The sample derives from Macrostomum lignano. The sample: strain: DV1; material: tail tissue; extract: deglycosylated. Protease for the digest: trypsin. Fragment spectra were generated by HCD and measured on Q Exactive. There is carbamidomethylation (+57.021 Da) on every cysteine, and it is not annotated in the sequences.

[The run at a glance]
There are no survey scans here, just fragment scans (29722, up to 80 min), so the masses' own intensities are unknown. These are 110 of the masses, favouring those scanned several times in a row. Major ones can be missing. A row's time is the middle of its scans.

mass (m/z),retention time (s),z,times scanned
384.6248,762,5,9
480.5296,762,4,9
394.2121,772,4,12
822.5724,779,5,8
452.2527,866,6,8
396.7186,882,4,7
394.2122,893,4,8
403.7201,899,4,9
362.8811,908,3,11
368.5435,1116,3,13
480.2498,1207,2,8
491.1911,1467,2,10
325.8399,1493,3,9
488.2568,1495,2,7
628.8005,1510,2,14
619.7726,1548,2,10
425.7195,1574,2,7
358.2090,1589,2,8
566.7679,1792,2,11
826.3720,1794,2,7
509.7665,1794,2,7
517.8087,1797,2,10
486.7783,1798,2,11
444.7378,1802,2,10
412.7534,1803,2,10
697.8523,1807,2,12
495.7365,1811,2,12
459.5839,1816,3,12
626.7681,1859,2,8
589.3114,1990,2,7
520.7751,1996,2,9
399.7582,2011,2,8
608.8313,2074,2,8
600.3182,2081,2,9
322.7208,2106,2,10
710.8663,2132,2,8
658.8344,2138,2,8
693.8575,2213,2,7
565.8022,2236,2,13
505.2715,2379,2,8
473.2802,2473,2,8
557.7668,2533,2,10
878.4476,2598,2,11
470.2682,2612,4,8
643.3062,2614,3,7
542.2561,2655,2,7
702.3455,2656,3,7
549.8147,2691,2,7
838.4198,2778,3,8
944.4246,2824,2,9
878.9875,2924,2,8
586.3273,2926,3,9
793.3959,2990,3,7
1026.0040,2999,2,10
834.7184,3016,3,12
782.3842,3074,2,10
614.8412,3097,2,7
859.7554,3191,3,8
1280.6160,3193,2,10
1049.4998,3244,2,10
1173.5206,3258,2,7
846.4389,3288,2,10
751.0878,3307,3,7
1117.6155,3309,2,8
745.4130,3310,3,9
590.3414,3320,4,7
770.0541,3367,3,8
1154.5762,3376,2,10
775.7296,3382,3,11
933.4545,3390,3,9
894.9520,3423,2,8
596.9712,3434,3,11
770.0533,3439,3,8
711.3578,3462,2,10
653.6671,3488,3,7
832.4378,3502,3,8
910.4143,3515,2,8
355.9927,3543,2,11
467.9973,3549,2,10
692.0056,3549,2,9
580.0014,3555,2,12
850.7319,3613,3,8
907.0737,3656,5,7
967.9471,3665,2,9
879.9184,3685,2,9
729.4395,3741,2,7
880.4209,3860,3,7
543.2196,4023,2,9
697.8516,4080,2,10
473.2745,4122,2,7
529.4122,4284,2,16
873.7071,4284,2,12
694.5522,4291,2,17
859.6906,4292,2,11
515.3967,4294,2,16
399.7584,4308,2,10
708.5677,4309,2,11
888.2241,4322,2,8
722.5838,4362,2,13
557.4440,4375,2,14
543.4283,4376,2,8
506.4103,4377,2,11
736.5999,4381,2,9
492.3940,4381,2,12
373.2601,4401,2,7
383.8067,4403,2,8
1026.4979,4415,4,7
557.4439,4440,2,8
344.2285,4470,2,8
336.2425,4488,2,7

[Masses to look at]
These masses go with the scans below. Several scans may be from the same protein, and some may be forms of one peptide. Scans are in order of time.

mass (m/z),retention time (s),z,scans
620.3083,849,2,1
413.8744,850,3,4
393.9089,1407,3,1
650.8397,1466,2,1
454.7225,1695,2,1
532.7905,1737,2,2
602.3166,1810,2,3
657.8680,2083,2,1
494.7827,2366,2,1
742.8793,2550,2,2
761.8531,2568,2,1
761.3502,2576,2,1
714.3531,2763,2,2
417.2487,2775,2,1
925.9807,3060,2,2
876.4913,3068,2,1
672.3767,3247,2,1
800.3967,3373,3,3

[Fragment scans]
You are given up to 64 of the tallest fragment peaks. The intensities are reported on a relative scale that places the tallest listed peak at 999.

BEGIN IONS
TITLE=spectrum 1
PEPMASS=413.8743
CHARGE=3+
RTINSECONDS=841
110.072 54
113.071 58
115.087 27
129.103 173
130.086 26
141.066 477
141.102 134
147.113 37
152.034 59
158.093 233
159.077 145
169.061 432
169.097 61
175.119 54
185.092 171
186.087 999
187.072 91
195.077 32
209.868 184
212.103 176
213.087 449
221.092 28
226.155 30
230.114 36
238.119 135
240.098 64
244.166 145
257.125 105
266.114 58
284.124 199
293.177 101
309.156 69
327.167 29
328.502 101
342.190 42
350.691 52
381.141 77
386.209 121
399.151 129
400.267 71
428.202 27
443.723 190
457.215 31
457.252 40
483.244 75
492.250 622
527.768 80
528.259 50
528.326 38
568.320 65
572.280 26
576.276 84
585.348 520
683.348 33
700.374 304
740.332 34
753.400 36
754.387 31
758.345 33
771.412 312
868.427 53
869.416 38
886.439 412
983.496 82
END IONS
First choice: ANAPDADGQRPK
Posterior probability: 0.99
Fragment assignments: 186.087 (b2), 492.250 (y9^2), 585.348 (y5), 213.087 (int. PD), 169.061 (b2-NH3), 886.439 (y8), 771.412 (y7), 700.374 (y6), 158.093 (a2), 284.124 (int. APD), 443.723 (y8^2), 129.103 (y1-H2O), 185.092 (int. PD-CO), 159.077 (int. DA-CO), 244.166 (y2), 141.102 (int. AP-CO), 399.151 (int. PDAD), 386.209 (y7^2), 257.125 (b3), 293.177 (y5^2), 328.502 (y9^3), 187.072 (int. DA), 576.276 (y11-NH3^2), 983.496 (y9), 527.768 (y10^2), 483.244 (y9-H2O^2), 400.267 (y3), 568.320 (y5-NH3), 240.098 (b3-NH3), 169.097 (int. AP), 868.427 (y8-H2O), 350.691 (y6^2), 342.190 (int. GQR), 869.416 (y8-NH3), 528.326 (y4), 147.113 (y1), 753.400 (y7-H2O), 683.348 (y6-NH3), 457.215 (int. DGQR), 754.387 (y7-NH3), 226.155 (y2-H2O), 130.086 (y1-NH3)

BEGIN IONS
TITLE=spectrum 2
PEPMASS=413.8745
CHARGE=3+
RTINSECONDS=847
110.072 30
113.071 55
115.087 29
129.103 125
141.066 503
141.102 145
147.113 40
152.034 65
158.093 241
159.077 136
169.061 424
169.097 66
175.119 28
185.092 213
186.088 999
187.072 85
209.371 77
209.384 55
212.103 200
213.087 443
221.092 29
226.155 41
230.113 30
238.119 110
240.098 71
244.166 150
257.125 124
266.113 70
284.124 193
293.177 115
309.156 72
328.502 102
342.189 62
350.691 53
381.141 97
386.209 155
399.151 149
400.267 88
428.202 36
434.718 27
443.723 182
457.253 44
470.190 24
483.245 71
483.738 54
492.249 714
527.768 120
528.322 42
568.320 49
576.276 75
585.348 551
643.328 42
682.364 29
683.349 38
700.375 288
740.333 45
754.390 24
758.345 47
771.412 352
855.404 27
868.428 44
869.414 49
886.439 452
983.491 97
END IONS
The same precursor as scan 1 and at about the same time. The peaks in common include scan 1's y7, y7^2, y8, y8^2, y9, y9^2, y9^3 and y10^2.
First choice: ANAPDADGQRPK
Posterior probability: 0.99
Fragment assignments: 186.088 (b2), 492.249 (y9^2), 585.348 (y5), 886.439 (y8), 213.087 (int. PD), 169.061 (b2-NH3), 771.412 (y7), 700.375 (y6), 158.093 (a2), 185.092 (int. PD-CO), 284.124 (int. APD), 443.723 (y8^2), 386.209 (y7^2), 244.166 (y2), 399.151 (int. PDAD), 141.102 (int. AP-CO), 159.077 (int. DA-CO), 129.103 (y1-H2O), 257.125 (b3), 527.768 (y10^2), 293.177 (y5^2), 328.502 (y9^3), 983.491 (y9), 400.267 (y3), 187.072 (int. DA), 576.276 (y11-NH3^2), 240.098 (b3-NH3), 483.245 (y9-H2O^2), 169.097 (int. AP), 342.189 (int. GQR), 483.738 (y9-NH3^2), 350.691 (y6^2), 869.414 (y8-NH3), 568.320 (y5-NH3), 868.428 (y8-H2O), 528.322 (y4), 226.155 (y2-H2O), 147.113 (y1), 683.349 (y6-NH3), 682.364 (y6-H2O), 434.718 (y8-H2O^2), 754.390 (y7-NH3)

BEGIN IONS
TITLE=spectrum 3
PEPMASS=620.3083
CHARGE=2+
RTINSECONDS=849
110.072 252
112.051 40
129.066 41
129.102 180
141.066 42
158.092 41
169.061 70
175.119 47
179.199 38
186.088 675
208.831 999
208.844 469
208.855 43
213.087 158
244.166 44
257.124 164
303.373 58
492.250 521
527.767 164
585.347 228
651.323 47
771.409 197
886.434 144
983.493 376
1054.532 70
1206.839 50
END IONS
The same neutral mass as scan 2, in a different charge state and at about the same time. Recurring here: scan 2's b3, y2, y5, y7, y8, y9, y9^2 and y10^2.
First choice: ANAPDADGQRPK
Posterior probability: 0.99
Fragment assignments: 186.088 (b2), 492.250 (y9^2), 983.493 (y9), 585.347 (y5), 771.409 (y7), 129.102 (y1-H2O), 257.124 (b3), 527.767 (y10^2), 213.087 (int. PD), 886.434 (y8), 1054.532 (y10), 169.061 (b2-NH3), 244.166 (y2), 158.092 (a2)

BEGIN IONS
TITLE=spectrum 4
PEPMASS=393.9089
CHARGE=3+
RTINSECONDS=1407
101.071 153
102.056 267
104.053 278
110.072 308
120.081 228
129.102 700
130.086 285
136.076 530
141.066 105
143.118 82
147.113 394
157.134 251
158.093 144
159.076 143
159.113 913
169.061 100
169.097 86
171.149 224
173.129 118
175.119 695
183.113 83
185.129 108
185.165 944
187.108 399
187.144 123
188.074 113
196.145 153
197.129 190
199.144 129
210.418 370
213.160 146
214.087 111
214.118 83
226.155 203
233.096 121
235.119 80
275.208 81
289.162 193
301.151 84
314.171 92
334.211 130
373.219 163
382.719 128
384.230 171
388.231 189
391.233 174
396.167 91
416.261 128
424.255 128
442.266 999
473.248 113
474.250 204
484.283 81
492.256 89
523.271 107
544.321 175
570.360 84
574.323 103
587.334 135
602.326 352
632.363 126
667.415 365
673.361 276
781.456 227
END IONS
First choice: LVSVNPKPPTK
Posterior probability: 0.99
Fragment assignments: 442.266 (y4), 185.165 (a2), 129.102 (y1-H2O), 147.113 (y1), 667.415 (y6), 130.086 (y1-NH3), 781.456 (y7), 388.231 (parent-NH3^3), 391.233 (y7^2), 213.160 (b2), 334.211 (y6^2), 382.719 (y7-NH3^2), 424.255 (y4-H2O), 570.360 (y5), 301.151 (int. SVN), 484.283 (y9^2)

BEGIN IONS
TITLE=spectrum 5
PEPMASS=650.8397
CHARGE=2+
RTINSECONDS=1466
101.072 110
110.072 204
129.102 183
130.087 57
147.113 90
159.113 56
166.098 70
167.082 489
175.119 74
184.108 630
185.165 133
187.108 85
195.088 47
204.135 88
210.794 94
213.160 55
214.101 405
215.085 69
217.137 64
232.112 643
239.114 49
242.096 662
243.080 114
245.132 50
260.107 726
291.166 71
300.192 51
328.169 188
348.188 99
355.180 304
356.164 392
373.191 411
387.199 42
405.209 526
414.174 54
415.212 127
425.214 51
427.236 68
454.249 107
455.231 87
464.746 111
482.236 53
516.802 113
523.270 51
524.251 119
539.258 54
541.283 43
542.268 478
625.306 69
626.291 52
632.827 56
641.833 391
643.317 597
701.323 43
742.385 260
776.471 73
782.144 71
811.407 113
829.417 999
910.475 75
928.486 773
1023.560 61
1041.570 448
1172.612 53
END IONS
First choice: QMIVSVTHGGSGK
Posterior probability: 0.99
Fragment assignments: 829.417 (y9), 928.486 (y10), 260.107 (b2), 242.096 (b2-H2O), 232.112 (a2), 643.317 (y7), 405.209 (y5), 542.268 (y6), 1041.570 (y11), 373.191 (b3), 356.164 (b3-NH3), 641.833 (parent-H2O^2), 355.180 (b3-H2O), 742.385 (y8), 110.072 (immonium H), 129.102 (y1-H2O), 185.165 (int. IV-CO), 415.212 (y9^2), 243.080 (b2-NH3), 811.407 (y9-H2O), 464.746 (y10^2), 101.072 (a1), 454.249 (b4-H2O), 348.188 (y4), 147.113 (y1), 204.135 (y2), 455.231 (b4-NH3), 187.108 (y2-NH3), 910.475 (y10-H2O), 291.166 (y3), 625.306 (y7-H2O), 217.137 (int. MI-CO), 1023.560 (y11-H2O), 130.087 (y1-NH3), 213.160 (int. IV), 1172.612 (y12), 626.291 (y7-NH3), 425.214 (int. SVTH), 300.192 (int. IVS), 245.132 (int. MI), 239.114 (int. TH), 195.088 (int. HG), 541.283 (b5-H2O), 387.199 (y5-H2O)

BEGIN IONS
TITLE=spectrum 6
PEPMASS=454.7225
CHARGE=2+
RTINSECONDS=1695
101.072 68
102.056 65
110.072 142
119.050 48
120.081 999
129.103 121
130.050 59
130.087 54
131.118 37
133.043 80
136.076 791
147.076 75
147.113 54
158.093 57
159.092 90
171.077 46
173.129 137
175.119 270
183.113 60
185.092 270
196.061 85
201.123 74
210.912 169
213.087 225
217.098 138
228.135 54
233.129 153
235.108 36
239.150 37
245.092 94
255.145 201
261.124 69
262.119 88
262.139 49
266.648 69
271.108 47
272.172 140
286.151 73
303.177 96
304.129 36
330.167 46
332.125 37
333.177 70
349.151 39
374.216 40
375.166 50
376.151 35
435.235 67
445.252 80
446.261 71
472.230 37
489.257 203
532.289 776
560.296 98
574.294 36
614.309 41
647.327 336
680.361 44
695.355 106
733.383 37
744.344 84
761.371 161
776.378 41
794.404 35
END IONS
First choice: FNSAWQR
Posterior probability: 0.99
Fragment assignments: 120.081 (immonium F), 647.327 (y5), 175.119 (y1), 489.257 (y3), 761.371 (y6), 560.296 (y4), 303.177 (y2), 245.092 (b2-NH3), 159.092 (immonium W), 262.119 (b2), 744.344 (y6-NH3), 286.151 (y2-NH3), 101.072 (immonium Q), 158.093 (y1-NH3), 349.151 (b3), 332.125 (b3-NH3), 472.230 (y3-NH3)
Further peaks fit a co-eluting peptide: LNAYLADK [z=2] - 147.113 (y1), 228.135 (b2), 262.139 (y2), 333.177 (y3), 446.261 (y4), 680.361 (y6), 794.404 (y7)

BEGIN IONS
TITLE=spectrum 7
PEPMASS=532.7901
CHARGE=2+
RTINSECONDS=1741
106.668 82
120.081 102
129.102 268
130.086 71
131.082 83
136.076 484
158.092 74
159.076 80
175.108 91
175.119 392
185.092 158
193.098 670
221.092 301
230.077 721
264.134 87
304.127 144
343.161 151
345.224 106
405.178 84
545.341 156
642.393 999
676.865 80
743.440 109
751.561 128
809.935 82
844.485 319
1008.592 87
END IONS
First choice: GYTTPTVAVR
Posterior probability: 0.99
Fragment assignments: 642.393 (y6), 193.098 (a2), 136.076 (immonium Y), 175.119 (y1), 844.485 (y8), 221.092 (b2), 545.341 (y5), 304.127 (b3-H2O), 743.440 (y7), 345.224 (y3), 405.178 (b4-H2O), 158.092 (y1-NH3)

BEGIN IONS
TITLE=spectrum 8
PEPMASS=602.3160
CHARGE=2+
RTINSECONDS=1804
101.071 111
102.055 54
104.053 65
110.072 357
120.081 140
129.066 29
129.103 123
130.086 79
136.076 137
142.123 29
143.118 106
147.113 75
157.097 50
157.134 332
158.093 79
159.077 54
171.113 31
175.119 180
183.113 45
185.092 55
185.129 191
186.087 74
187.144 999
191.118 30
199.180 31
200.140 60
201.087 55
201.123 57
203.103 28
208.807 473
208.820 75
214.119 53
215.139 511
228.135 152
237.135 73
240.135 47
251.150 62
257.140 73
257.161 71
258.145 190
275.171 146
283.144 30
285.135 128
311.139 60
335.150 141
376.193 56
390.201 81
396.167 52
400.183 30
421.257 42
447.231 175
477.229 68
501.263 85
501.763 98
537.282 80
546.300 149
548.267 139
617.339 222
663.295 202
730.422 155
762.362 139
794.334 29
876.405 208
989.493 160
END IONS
First choice: TLINVN[Deamidated]ASDQK
Posterior probability: 0.99
Fragment assignments: 187.144 (a2), 215.139 (b2), 876.405 (y8), 663.295 (y6), 258.145 (y2-NH3), 989.493 (y9), 275.171 (y2), 762.362 (y7), 548.267 (y5), 129.103 (y1-H2O), 101.071 (immonium Q), 390.201 (y3), 130.086 (y1-NH3), 147.113 (y1), 257.161 (y2-H2O), 477.229 (y4), 400.183 (int. NVN[Deamidated]A)

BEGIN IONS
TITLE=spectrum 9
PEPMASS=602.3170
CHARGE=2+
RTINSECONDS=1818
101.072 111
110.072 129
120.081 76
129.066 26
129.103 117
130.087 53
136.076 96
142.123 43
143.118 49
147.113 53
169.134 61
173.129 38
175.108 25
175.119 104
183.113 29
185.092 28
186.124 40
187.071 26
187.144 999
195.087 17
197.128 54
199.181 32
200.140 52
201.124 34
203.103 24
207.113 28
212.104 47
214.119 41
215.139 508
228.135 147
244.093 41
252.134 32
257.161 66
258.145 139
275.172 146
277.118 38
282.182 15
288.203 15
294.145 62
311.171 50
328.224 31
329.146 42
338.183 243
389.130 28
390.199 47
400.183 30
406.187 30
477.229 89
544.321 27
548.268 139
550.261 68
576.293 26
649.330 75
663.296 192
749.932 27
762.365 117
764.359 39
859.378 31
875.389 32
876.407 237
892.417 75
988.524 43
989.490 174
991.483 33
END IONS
The same precursor as scan 8 and at about the same time. Shared peaks include that scan's y2, y3, y4, y5, y6, y7, y8 and y9.
First choice: TLINVN[Deamidated]ASDQK
Posterior probability: 0.99
Fragment assignments: 187.144 (a2), 215.139 (b2), 876.407 (y8), 663.296 (y6), 989.490 (y9), 228.135 (int. IN), 275.172 (y2), 258.145 (y2-NH3), 548.268 (y5), 129.103 (y1-H2O), 762.365 (y7), 101.072 (immonium Q), 477.229 (y4), 257.161 (y2-H2O), 197.128 (b2-H2O), 130.087 (y1-NH3), 147.113 (y1), 200.140 (int. IN-CO), 390.199 (y3), 329.146 (int. NVN[Deamidated]), 214.119 (int. NV), 244.093 (int. DQ), 186.124 (int. NV-CO), 328.224 (b3), 859.378 (y8-NH3), 400.183 (int. NVN[Deamidated]A), 389.130 (int. N[Deamidated]ASD), 187.071 (int. N[Deamidated]A)

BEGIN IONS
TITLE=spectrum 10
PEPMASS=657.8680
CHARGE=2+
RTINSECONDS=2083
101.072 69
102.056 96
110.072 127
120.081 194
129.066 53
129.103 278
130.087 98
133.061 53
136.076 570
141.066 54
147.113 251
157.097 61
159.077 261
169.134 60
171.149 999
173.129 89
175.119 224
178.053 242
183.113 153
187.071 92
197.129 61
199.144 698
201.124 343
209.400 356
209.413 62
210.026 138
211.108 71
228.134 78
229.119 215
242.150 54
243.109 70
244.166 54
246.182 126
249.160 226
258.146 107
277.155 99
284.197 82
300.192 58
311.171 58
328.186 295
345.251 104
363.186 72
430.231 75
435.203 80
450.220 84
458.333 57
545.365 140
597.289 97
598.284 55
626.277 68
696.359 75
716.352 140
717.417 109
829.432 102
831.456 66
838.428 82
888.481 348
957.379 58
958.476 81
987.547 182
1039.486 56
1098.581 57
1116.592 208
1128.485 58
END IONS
First choice: VVEVGNGDSLVVK
Posterior probability: 0.99
Fragment assignments: 171.149 (a2), 199.144 (b2), 888.481 (y9), 328.186 (b3), 129.103 (y1-H2O), 147.113 (y1), 1116.592 (y11), 987.547 (y10), 545.365 (y5), 246.182 (y2), 717.417 (y7), 345.251 (y3), 130.087 (y1-NH3), 102.056 (immonium E), 831.456 (y8), 300.192 (a3), 458.333 (y4), 1098.581 (y11-H2O)

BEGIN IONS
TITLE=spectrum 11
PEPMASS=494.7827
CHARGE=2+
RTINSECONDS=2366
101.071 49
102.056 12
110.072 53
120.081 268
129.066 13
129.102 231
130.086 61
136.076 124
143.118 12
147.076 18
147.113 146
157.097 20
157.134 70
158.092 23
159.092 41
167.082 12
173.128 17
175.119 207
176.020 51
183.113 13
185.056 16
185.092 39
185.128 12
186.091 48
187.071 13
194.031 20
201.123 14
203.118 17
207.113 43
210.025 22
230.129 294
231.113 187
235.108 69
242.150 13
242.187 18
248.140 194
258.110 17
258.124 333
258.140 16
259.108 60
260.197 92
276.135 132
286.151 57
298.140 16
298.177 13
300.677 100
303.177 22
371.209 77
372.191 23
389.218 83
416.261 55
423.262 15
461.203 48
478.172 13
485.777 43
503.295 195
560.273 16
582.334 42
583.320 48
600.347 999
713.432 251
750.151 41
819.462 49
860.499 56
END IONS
First choice: QFLPSLQR
Posterior probability: 0.99
Fragment assignments: 600.347 (y5), 258.124 (b2-H2O), 120.081 (immonium F), 713.432 (y6), 175.119 (y1), 503.295 (y4), 248.140 (a2), 276.135 (b2), 300.677 (y5^2), 389.218 (b3), 371.209 (b3-H2O), 259.108 (b2-NH3), 286.151 (y2-NH3), 860.499 (y7), 416.261 (y3), 101.071 (a1), 583.320 (y5-NH3), 485.777 (parent-H2O^2), 582.334 (y5-H2O), 185.092 (int. PS), 158.092 (y1-NH3), 372.191 (b3-NH3), 303.177 (y2), 157.097 (int. PS-CO), 173.128 (int. SL-CO), 201.123 (int. SL), 298.177 (int. LPS), 183.113 (int. SL-H2O), 242.150 (int. LQ), 167.082 (int. PS-H2O)

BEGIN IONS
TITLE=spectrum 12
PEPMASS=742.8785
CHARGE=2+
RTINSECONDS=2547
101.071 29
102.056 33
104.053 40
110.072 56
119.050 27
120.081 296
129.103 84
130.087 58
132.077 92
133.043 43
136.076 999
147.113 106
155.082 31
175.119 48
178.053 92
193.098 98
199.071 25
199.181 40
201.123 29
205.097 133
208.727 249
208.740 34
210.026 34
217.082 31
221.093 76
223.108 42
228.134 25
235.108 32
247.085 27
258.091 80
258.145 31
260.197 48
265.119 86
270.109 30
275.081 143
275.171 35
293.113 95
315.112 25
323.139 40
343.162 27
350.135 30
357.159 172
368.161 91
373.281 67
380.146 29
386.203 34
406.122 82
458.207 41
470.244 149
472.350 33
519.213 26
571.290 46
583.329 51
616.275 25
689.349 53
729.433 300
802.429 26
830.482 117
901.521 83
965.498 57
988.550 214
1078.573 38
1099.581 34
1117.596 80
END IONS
First choice: FGYESATPCVIIK
Posterior probability: 0.99
Fragment assignments: 136.076 (immonium Y), 729.433 (y6), 120.081 (immonium F), 988.550 (y9), 357.159 (int. PCV), 470.244 (int. PCVI), 205.097 (b2), 830.482 (y7), 147.113 (y1), 193.098 (int. GY-CO), 293.113 (int. YE), 368.161 (b3), 265.119 (int. YE-CO), 129.103 (y1-H2O), 901.521 (y8), 258.091 (int. PC), 1117.596 (y10), 221.093 (int. GY), 373.281 (y3), 130.087 (y1-NH3), 583.329 (int. PCVII), 260.197 (y2), 133.043 (immonium C(cam)), 458.207 (int. TPCV), 1099.581 (y10-H2O), 102.056 (immonium E), 472.350 (y4), 217.082 (int. ES), 350.135 (int. GYE), 380.146 (int. YES), 199.071 (int. ES-H2O)

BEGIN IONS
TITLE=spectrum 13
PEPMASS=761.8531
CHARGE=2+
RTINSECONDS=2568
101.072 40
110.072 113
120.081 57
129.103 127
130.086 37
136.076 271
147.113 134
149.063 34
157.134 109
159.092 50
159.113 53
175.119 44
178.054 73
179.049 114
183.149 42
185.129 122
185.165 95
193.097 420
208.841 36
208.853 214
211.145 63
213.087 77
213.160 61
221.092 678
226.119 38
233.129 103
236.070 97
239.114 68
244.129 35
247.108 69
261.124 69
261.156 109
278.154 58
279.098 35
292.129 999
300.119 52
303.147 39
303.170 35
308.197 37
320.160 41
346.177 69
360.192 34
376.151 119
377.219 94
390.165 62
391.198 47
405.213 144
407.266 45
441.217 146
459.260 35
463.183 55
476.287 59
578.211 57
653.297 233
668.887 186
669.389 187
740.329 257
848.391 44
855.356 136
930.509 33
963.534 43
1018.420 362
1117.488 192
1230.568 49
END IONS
First choice: GYALVYDSPDYMK picked at isotope +1
Posterior probability: 0.99
Fragment assignments: 292.129 (b3), 221.092 (b2), 193.097 (a2), 1018.420 (y8), 136.076 (immonium Y), 740.329 (y6), 653.297 (y5), 1117.488 (y9), 441.217 (y3), 405.213 (b4), 855.356 (y7), 147.113 (y1), 129.103 (y1-H2O), 185.129 (int. AL), 376.151 (int. PDY), 157.134 (int. AL-CO), 185.165 (int. LV-CO), 377.219 (a4), 213.087 (int. PD), 261.124 (y2-NH3), 213.160 (int. LV), 278.154 (y2), 463.183 (int. YDSP), 300.119 (int. DSP), 1230.568 (y10), 130.086 (y1-NH3), 279.098 (int. YD)

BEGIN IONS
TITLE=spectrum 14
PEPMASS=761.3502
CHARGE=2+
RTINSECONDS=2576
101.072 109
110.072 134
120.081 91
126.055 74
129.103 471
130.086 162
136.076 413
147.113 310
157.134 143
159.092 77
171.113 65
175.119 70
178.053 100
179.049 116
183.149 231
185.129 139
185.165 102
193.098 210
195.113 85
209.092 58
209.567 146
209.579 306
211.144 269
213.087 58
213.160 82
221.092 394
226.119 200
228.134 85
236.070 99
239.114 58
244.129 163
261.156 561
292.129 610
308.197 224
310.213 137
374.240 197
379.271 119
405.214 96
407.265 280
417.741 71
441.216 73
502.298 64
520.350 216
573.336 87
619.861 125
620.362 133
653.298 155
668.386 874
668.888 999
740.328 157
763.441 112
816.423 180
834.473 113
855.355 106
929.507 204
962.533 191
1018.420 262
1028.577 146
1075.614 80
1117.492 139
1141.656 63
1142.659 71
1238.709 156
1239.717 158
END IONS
First choice: GYALVYDSPDYMK
Posterior probability: 0.99
Fragment assignments: 292.129 (b3), 129.103 (y1-H2O), 136.076 (immonium Y), 221.092 (b2), 147.113 (y1), 1018.420 (y8), 193.098 (a2), 130.086 (y1-NH3), 740.328 (y6), 653.298 (y5), 1117.492 (y9), 855.355 (y7), 405.214 (b4), 441.216 (y3)
Further peaks fit a co-eluting peptide: LAPPLVINEAQINK [z=2] - 185.129 (b2), 261.156 (y2), 374.240 (y3), 502.298 (y4), 573.336 (y5), 816.423 (y7), 929.507 (y8), 1028.577 (y9), 1141.656 (y10), 1238.709 (y11)

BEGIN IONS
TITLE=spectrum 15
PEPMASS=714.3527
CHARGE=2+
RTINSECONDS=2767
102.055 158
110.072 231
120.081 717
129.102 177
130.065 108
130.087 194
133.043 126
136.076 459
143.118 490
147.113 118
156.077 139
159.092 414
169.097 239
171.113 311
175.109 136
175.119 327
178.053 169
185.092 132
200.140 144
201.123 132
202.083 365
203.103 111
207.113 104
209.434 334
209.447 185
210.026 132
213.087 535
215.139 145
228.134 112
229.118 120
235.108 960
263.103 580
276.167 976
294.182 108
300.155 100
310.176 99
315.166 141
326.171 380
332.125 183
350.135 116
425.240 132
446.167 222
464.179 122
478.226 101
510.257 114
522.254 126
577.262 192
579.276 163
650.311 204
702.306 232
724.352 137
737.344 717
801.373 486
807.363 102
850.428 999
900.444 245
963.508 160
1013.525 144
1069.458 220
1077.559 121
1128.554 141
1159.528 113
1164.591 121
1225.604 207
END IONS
First choice: TTPDLVVCYGFR
Posterior probability: 0.98
Fragment assignments: 120.081 (immonium F), 801.373 (y6), 136.076 (immonium Y), 326.171 (int. PDL), 175.119 (y1), 900.444 (y7), 702.306 (y5), 1225.604 (y10), 1013.525 (y8), 1128.554 (y9), 175.109 (a2), 425.240 (int. PDLV), 185.092 (b2-H2O), 133.043 (immonium C(cam)), 510.257 (b5-H2O), 203.103 (b2), 300.155 (b3)
Further peaks fit a co-eluting peptide: DFSNILSATSDTR [z=2] - 263.103 (b2), 276.167 (y2), 350.135 (b3), 464.179 (b4), 478.226 (y4), 577.262 (b5), 579.276 (y5), 650.311 (y6), 737.344 (y7), 850.428 (y8), 963.508 (y9), 1077.559 (y10), 1164.591 (y11)

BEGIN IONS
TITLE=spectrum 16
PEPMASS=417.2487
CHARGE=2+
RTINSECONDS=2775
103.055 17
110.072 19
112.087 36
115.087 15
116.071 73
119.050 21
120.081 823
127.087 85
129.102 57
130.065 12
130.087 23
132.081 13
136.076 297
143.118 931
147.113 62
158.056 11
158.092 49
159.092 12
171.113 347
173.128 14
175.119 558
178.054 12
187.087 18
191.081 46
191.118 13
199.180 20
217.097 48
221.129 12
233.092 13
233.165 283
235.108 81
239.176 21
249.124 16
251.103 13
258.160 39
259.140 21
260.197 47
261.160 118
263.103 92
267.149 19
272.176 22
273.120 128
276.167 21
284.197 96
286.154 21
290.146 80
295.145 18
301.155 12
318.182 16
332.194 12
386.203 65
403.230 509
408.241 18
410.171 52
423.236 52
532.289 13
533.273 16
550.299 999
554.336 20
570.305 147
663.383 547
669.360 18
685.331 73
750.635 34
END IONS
First choice: GLLFIDR
Posterior probability: 0.98
Fragment assignments: 550.299 (y4), 143.118 (a2), 120.081 (immonium F), 175.119 (y1), 663.383 (y5), 403.230 (y3), 171.113 (b2), 233.165 (int. LF-CO), 273.120 (y2-NH3), 261.160 (int. LF), 284.197 (b3), 290.146 (y2), 386.203 (y3-NH3), 158.092 (y1-NH3), 112.087 (immonium R-NH3), 408.241 (parent-H2O^2), 533.273 (y4-NH3), 532.289 (y4-H2O), 332.194 (y5^2)

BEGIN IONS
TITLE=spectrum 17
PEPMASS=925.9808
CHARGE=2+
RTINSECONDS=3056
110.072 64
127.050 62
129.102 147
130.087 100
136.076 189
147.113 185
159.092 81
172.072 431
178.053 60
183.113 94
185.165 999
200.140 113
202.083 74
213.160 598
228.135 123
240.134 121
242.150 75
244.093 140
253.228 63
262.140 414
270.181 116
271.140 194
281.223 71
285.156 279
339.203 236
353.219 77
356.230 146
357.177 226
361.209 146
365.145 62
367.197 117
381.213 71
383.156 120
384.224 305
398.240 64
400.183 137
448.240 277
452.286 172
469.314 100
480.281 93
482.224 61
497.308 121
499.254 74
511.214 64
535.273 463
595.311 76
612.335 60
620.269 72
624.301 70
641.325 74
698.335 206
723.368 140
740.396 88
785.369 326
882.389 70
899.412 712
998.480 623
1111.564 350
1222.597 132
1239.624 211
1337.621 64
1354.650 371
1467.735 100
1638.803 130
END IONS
First choice: LVGNLDQLVNSYSSVN[Deamidated]K
Posterior probability: 0.99
Fragment assignments: 185.165 (a2), 899.412 (y8), 998.480 (y9), 213.160 (b2), 535.273 (y5), 172.072 (int. GN), 262.140 (y2), 1354.650 (y12), 1111.564 (y10), 785.369 (y7), 384.224 (b4), 285.156 (int. GNL), 448.240 (y4), 357.177 (int. LDQ), 1239.624 (y11), 698.335 (y6), 271.140 (int. VGN), 136.076 (immonium Y), 147.113 (y1), 129.102 (y1-H2O), 361.209 (y3), 356.230 (a4), 244.093 (int. DQ), 723.368 (b7-NH3), 400.183 (int. GNLD), 1222.597 (y11-NH3), 1638.803 (y15), 228.135 (int. NL), 497.308 (b5), 367.197 (b4-NH3), 270.181 (b3), 200.140 (int. NL-CO), 1467.735 (y13), 469.314 (a5), 130.087 (y1-NH3), 480.281 (b5-NH3), 740.396 (b7), 595.311 (b6-NH3), 242.150 (int. QL), 202.083 (int. NS), 882.389 (y8-NH3), 1337.621 (y12-NH3), 365.145 (int. NSY), 612.335 (b6)

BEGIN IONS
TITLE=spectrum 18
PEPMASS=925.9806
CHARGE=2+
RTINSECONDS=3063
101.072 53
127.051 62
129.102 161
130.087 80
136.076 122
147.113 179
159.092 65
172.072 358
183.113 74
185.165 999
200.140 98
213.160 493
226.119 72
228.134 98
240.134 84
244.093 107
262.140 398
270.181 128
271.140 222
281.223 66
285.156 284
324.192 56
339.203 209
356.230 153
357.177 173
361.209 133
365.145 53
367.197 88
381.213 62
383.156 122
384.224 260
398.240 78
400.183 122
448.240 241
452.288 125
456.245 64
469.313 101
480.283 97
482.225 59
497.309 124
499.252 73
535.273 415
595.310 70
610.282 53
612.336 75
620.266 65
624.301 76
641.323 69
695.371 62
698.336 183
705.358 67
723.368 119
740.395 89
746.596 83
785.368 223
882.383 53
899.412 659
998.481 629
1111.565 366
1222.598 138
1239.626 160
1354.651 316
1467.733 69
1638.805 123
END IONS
The same precursor as scan 17 and at about the same time. Recurring here: scan 17's y7, y8, y9, y10, y11, y12, y13 and y15.
First choice: LVGNLDQLVNSYSSVN[Deamidated]K
Posterior probability: 0.99
Fragment assignments: 185.165 (a2), 899.412 (y8), 998.481 (y9), 213.160 (b2), 535.273 (y5), 262.140 (y2), 1111.565 (y10), 172.072 (int. GN), 1354.651 (y12), 285.156 (int. GNL), 384.224 (b4), 448.240 (y4), 785.368 (y7), 271.140 (int. VGN), 698.336 (y6), 147.113 (y1), 357.177 (int. LDQ), 129.102 (y1-H2O), 1239.626 (y11), 356.230 (a4), 1222.598 (y11-NH3), 361.209 (y3), 270.181 (b3), 497.309 (b5), 1638.805 (y15), 400.183 (int. GNLD), 136.076 (immonium Y), 723.368 (b7-NH3), 244.093 (int. DQ), 469.313 (a5), 200.140 (int. NL-CO), 228.134 (int. NL), 480.283 (b5-NH3), 740.395 (b7), 367.197 (b4-NH3), 130.087 (y1-NH3), 612.336 (b6), 595.310 (b6-NH3), 1467.733 (y13), 456.245 (int. DQLV), 365.145 (int. NSY), 882.383 (y8-NH3), 101.072 (immonium Q)

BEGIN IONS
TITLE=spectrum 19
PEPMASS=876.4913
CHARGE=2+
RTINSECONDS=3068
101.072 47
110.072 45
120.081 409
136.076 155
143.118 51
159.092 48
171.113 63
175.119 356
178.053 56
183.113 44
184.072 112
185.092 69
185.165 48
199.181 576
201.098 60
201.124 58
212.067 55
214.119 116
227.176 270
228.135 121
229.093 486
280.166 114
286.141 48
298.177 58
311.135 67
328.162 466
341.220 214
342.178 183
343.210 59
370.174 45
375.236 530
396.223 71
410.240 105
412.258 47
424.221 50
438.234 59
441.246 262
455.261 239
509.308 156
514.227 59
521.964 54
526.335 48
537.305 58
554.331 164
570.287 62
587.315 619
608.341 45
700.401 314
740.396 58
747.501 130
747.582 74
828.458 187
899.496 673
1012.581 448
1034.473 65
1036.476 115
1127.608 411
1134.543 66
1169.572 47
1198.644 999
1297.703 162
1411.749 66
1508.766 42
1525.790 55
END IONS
First choice: IINNVADIAQLPDSLR
Posterior probability: 0.99
Fragment assignments: 1198.644 (y11), 899.496 (y8), 587.315 (y5), 199.181 (a2), 375.236 (y3), 229.093 (int. NN), 328.162 (int. NNV), 1012.581 (y9), 1127.608 (y10), 175.119 (y1), 700.401 (y6), 227.176 (b2), 441.246 (y8-H2O^2), 455.261 (b4), 341.220 (b3), 828.458 (y7), 342.178 (int. INN), 554.331 (b5), 1297.703 (y12), 228.135 (int. IN), 214.119 (int. NV), 410.240 (int. AQLP), 1411.749 (y13), 171.113 (int. VA), 570.287 (y5-NH3), 201.098 (int. NN-CO), 438.234 (b4-NH3), 740.396 (b7), 201.124 (int. SL), 537.305 (b5-NH3), 1525.790 (y14), 143.118 (int. VA-CO), 526.335 (a5), 286.141 (int. VAD), 101.072 (immonium Q), 608.341 (b6-NH3), 183.113 (int. SL-H2O), 1508.766 (y14-NH3)

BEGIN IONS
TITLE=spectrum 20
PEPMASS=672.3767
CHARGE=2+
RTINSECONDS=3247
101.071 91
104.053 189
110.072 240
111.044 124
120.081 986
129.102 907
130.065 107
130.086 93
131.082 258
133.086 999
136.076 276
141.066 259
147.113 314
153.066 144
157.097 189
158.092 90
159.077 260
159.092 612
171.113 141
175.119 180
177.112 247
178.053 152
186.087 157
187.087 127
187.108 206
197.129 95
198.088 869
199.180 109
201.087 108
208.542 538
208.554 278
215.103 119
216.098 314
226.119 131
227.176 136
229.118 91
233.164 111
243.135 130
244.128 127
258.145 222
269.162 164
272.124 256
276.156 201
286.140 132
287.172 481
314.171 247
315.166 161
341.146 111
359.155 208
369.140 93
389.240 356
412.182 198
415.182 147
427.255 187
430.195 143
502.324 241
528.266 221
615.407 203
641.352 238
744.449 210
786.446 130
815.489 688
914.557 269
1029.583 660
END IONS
First choice: ASGVDVAELLLEK
Posterior probability: 0.99
Fragment assignments: 129.102 (y1-H2O), 198.088 (b3-H2O), 815.489 (y7), 1029.583 (y9), 287.172 (a4), 389.240 (y3), 147.113 (y1), 216.098 (b3), 914.557 (y8), 159.077 (b2), 141.066 (b2-H2O), 131.082 (a2), 272.124 (int. GVD), 314.171 (int. VDV), 502.324 (y4), 258.145 (y2-H2O), 744.449 (y6), 359.155 (int. SGVD), 615.407 (y5), 276.156 (y2), 412.182 (b5-H2O), 427.255 (int. AELL), 315.166 (b4), 415.182 (int. DVAE), 430.195 (b5), 286.140 (int. DVA), 226.119 (int. SGV-H2O), 244.128 (int. SGV), 130.086 (y1-NH3)

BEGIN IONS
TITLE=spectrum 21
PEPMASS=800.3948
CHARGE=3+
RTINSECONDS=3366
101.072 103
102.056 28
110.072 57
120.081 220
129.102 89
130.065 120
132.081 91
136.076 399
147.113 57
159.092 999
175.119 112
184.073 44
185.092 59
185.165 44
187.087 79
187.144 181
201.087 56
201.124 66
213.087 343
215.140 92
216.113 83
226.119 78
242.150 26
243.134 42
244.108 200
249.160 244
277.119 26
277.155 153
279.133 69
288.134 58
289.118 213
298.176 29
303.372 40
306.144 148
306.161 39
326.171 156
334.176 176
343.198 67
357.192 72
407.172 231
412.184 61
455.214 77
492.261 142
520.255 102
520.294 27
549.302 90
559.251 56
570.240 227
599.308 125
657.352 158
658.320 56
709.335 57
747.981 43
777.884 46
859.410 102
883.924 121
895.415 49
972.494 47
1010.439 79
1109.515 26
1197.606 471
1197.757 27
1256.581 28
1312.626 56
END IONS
First choice: IYGWLPDIEDPQLSN[Deamidated]HTLMR
Posterior probability: 0.98
Fragment assignments: 159.092 (immonium W), 1197.606 (y10), 136.076 (immonium Y), 213.087 (int. PD), 249.160 (a2), 407.172 (int. YGW), 570.240 (int. PDIED), 244.108 (int. GW), 187.144 (int. TL-CO), 334.176 (b3), 657.352 (y5), 326.171 (int. LPD), 277.155 (b2), 492.261 (a4), 599.308 (y10^2), 883.924 (y15^2), 175.119 (y1), 101.072 (immonium Q), 859.410 (y7), 520.255 (b4), 215.140 (int. TL), 216.113 (int. GW-CO), 226.119 (int. PQ), 455.214 (int. PDIE), 357.192 (int. GWL), 201.124 (int. LS), 185.092 (int. PD-CO), 110.072 (immonium H), 1312.626 (y11), 972.494 (y8), 777.884 (y13^2), 243.134 (int. IE), 306.161 (y2), 102.056 (immonium E), 520.294 (y4), 242.150 (int. QL)

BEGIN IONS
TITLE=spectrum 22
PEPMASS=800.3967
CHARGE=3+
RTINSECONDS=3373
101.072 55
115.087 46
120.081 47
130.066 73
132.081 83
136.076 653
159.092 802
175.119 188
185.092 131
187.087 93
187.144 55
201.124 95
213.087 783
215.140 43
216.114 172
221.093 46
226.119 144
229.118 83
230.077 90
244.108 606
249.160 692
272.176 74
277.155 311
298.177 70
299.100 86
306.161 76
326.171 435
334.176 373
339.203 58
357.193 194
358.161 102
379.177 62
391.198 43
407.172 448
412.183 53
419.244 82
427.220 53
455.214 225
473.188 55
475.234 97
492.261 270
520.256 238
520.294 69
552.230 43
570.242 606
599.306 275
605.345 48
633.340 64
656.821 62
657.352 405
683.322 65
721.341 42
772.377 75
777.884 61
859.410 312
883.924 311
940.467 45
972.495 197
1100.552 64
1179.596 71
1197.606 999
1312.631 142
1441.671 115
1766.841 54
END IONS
The same precursor as scan 21 and at about the same time. Shared peaks include that scan's y5, y7, y8, y10, y10^2, y11, y13^2 and y15^2.
First choice: IYGWLPDIEDPQLSN[Deamidated]HTLMR
Posterior probability: 0.99
Fragment assignments: 1197.606 (y10), 159.092 (immonium W), 213.087 (int. PD), 249.160 (a2), 136.076 (immonium Y), 244.108 (int. GW), 570.242 (int. PDIED), 407.172 (int. YGW), 326.171 (int. LPD), 657.352 (y5), 334.176 (b3), 859.410 (y7), 883.924 (y15^2), 277.155 (b2), 599.306 (y10^2), 492.261 (a4), 520.256 (b4), 455.214 (int. PDIE), 972.495 (y8), 357.193 (int. GWL), 175.119 (y1), 216.114 (int. GW-CO), 226.119 (int. PQ), 1312.631 (y11), 185.092 (int. PD-CO), 1441.671 (y12), 358.161 (int. DIE), 201.124 (int. LS), 229.118 (int. DI), 419.244 (y3), 306.161 (y2), 772.377 (y6), 1179.596 (y10-H2O), 520.294 (y4), 1100.552 (y9), 633.340 (b5), 656.821 (y11^2), 777.884 (y13^2), 339.203 (int. PQL), 187.144 (int. TL-CO), 101.072 (immonium Q), 473.188 (int. DIED), 1766.841 (y15), 605.345 (a5), 221.093 (int. YG), 940.467 (y16^2), 215.140 (int. TL), 721.341 (y12^2)

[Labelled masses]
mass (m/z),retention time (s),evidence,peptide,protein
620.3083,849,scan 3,ANAPDADGQRPK,TNase-like domain-containing protein (A0A267EPY9)
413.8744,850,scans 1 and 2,ANAPDADGQRPK,TNase-like domain-containing protein (A0A267EPY9)
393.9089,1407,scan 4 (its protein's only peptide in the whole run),LVSVNPKPPTK,Secreted protein (A0A1I8F551) (rests on one peptide)
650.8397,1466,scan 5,QMIVSVTHGGSGK,Small ribosomal subunit protein eS24 (A0A267F2P3)
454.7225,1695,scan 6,FNSAWQR,TNase-like domain-containing protein (A0A267EPY9)
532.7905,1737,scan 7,GYTTPTVAVR,Sodium/potassium-transporting ATPase subunit beta (A0A1I8GX12)
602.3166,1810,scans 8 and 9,TLINVN[Deamidated]ASDQK,Sodium/potassium-transporting ATPase subunit beta (A0A1I8GX12)
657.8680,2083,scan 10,VVEVGNGDSLVVK,TNase-like domain-containing protein (A0A267EPY9)
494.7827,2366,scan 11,QFLPSLQR,TNase-like domain-containing protein (A0A267EPY9)
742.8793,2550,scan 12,FGYESATPCVIIK,Sodium/potassium-transporting ATPase subunit beta (A0A1I8GX12)
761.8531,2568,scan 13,GYALVYDSPDYMK picked at isotope +1,Small ribosomal subunit protein eS24 (A0A267F2P3)
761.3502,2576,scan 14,GYALVYDSPDYMK,Small ribosomal subunit protein eS24 (A0A267F2P3)
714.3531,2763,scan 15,TTPDLVVCYGFR,Small ribosomal subunit protein eS24 (A0A267F2P3)
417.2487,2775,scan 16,GLLFIDR,TNase-like domain-containing protein (A0A267EPY9)
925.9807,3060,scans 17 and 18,LVGNLDQLVNSYSSVN[Deamidated]K,Sodium/potassium-transporting ATPase subunit beta (A0A1I8GX12)
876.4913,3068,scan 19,IINNVADIAQLPDSLR,TNase-like domain-containing protein (A0A267EPY9)
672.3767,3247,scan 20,ASGVDVAELLLEK,TNase-like domain-containing protein (A0A267EPY9)
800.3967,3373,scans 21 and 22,IYGWLPDIEDPQLSN[Deamidated]HTLMR,Sodium/potassium-transporting ATPase subunit beta (A0A1I8GX12)

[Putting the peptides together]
- Scans 1, 2, 3, 6, 10, 11, 16, 19 and 20: 7 peptides of TNase-like domain-containing protein (BOX15_Mlig010255g1, A0A267EPY9). These scans cover residues 389-401, 421-432, 554-561, 791-797, 820-835 and 894-913 of its 956 residues.
- Scans 5, 13, 14 and 15: 3 peptides of Small ribosomal subunit protein eS24 (BOX15_Mlig030084g1, A0A267F2P3). These scans cover residues 20-32, 49-60 and 70-82 of its 118 residues.
- Scans 7, 8, 9, 12, 17, 18, 21 and 22: 5 peptides of Sodium/potassium-transporting ATPase subunit beta (A0A1I8GX12). These scans cover residues 97-107, 112-128, 175-187, 191-210 and 255-264 of its 309 residues.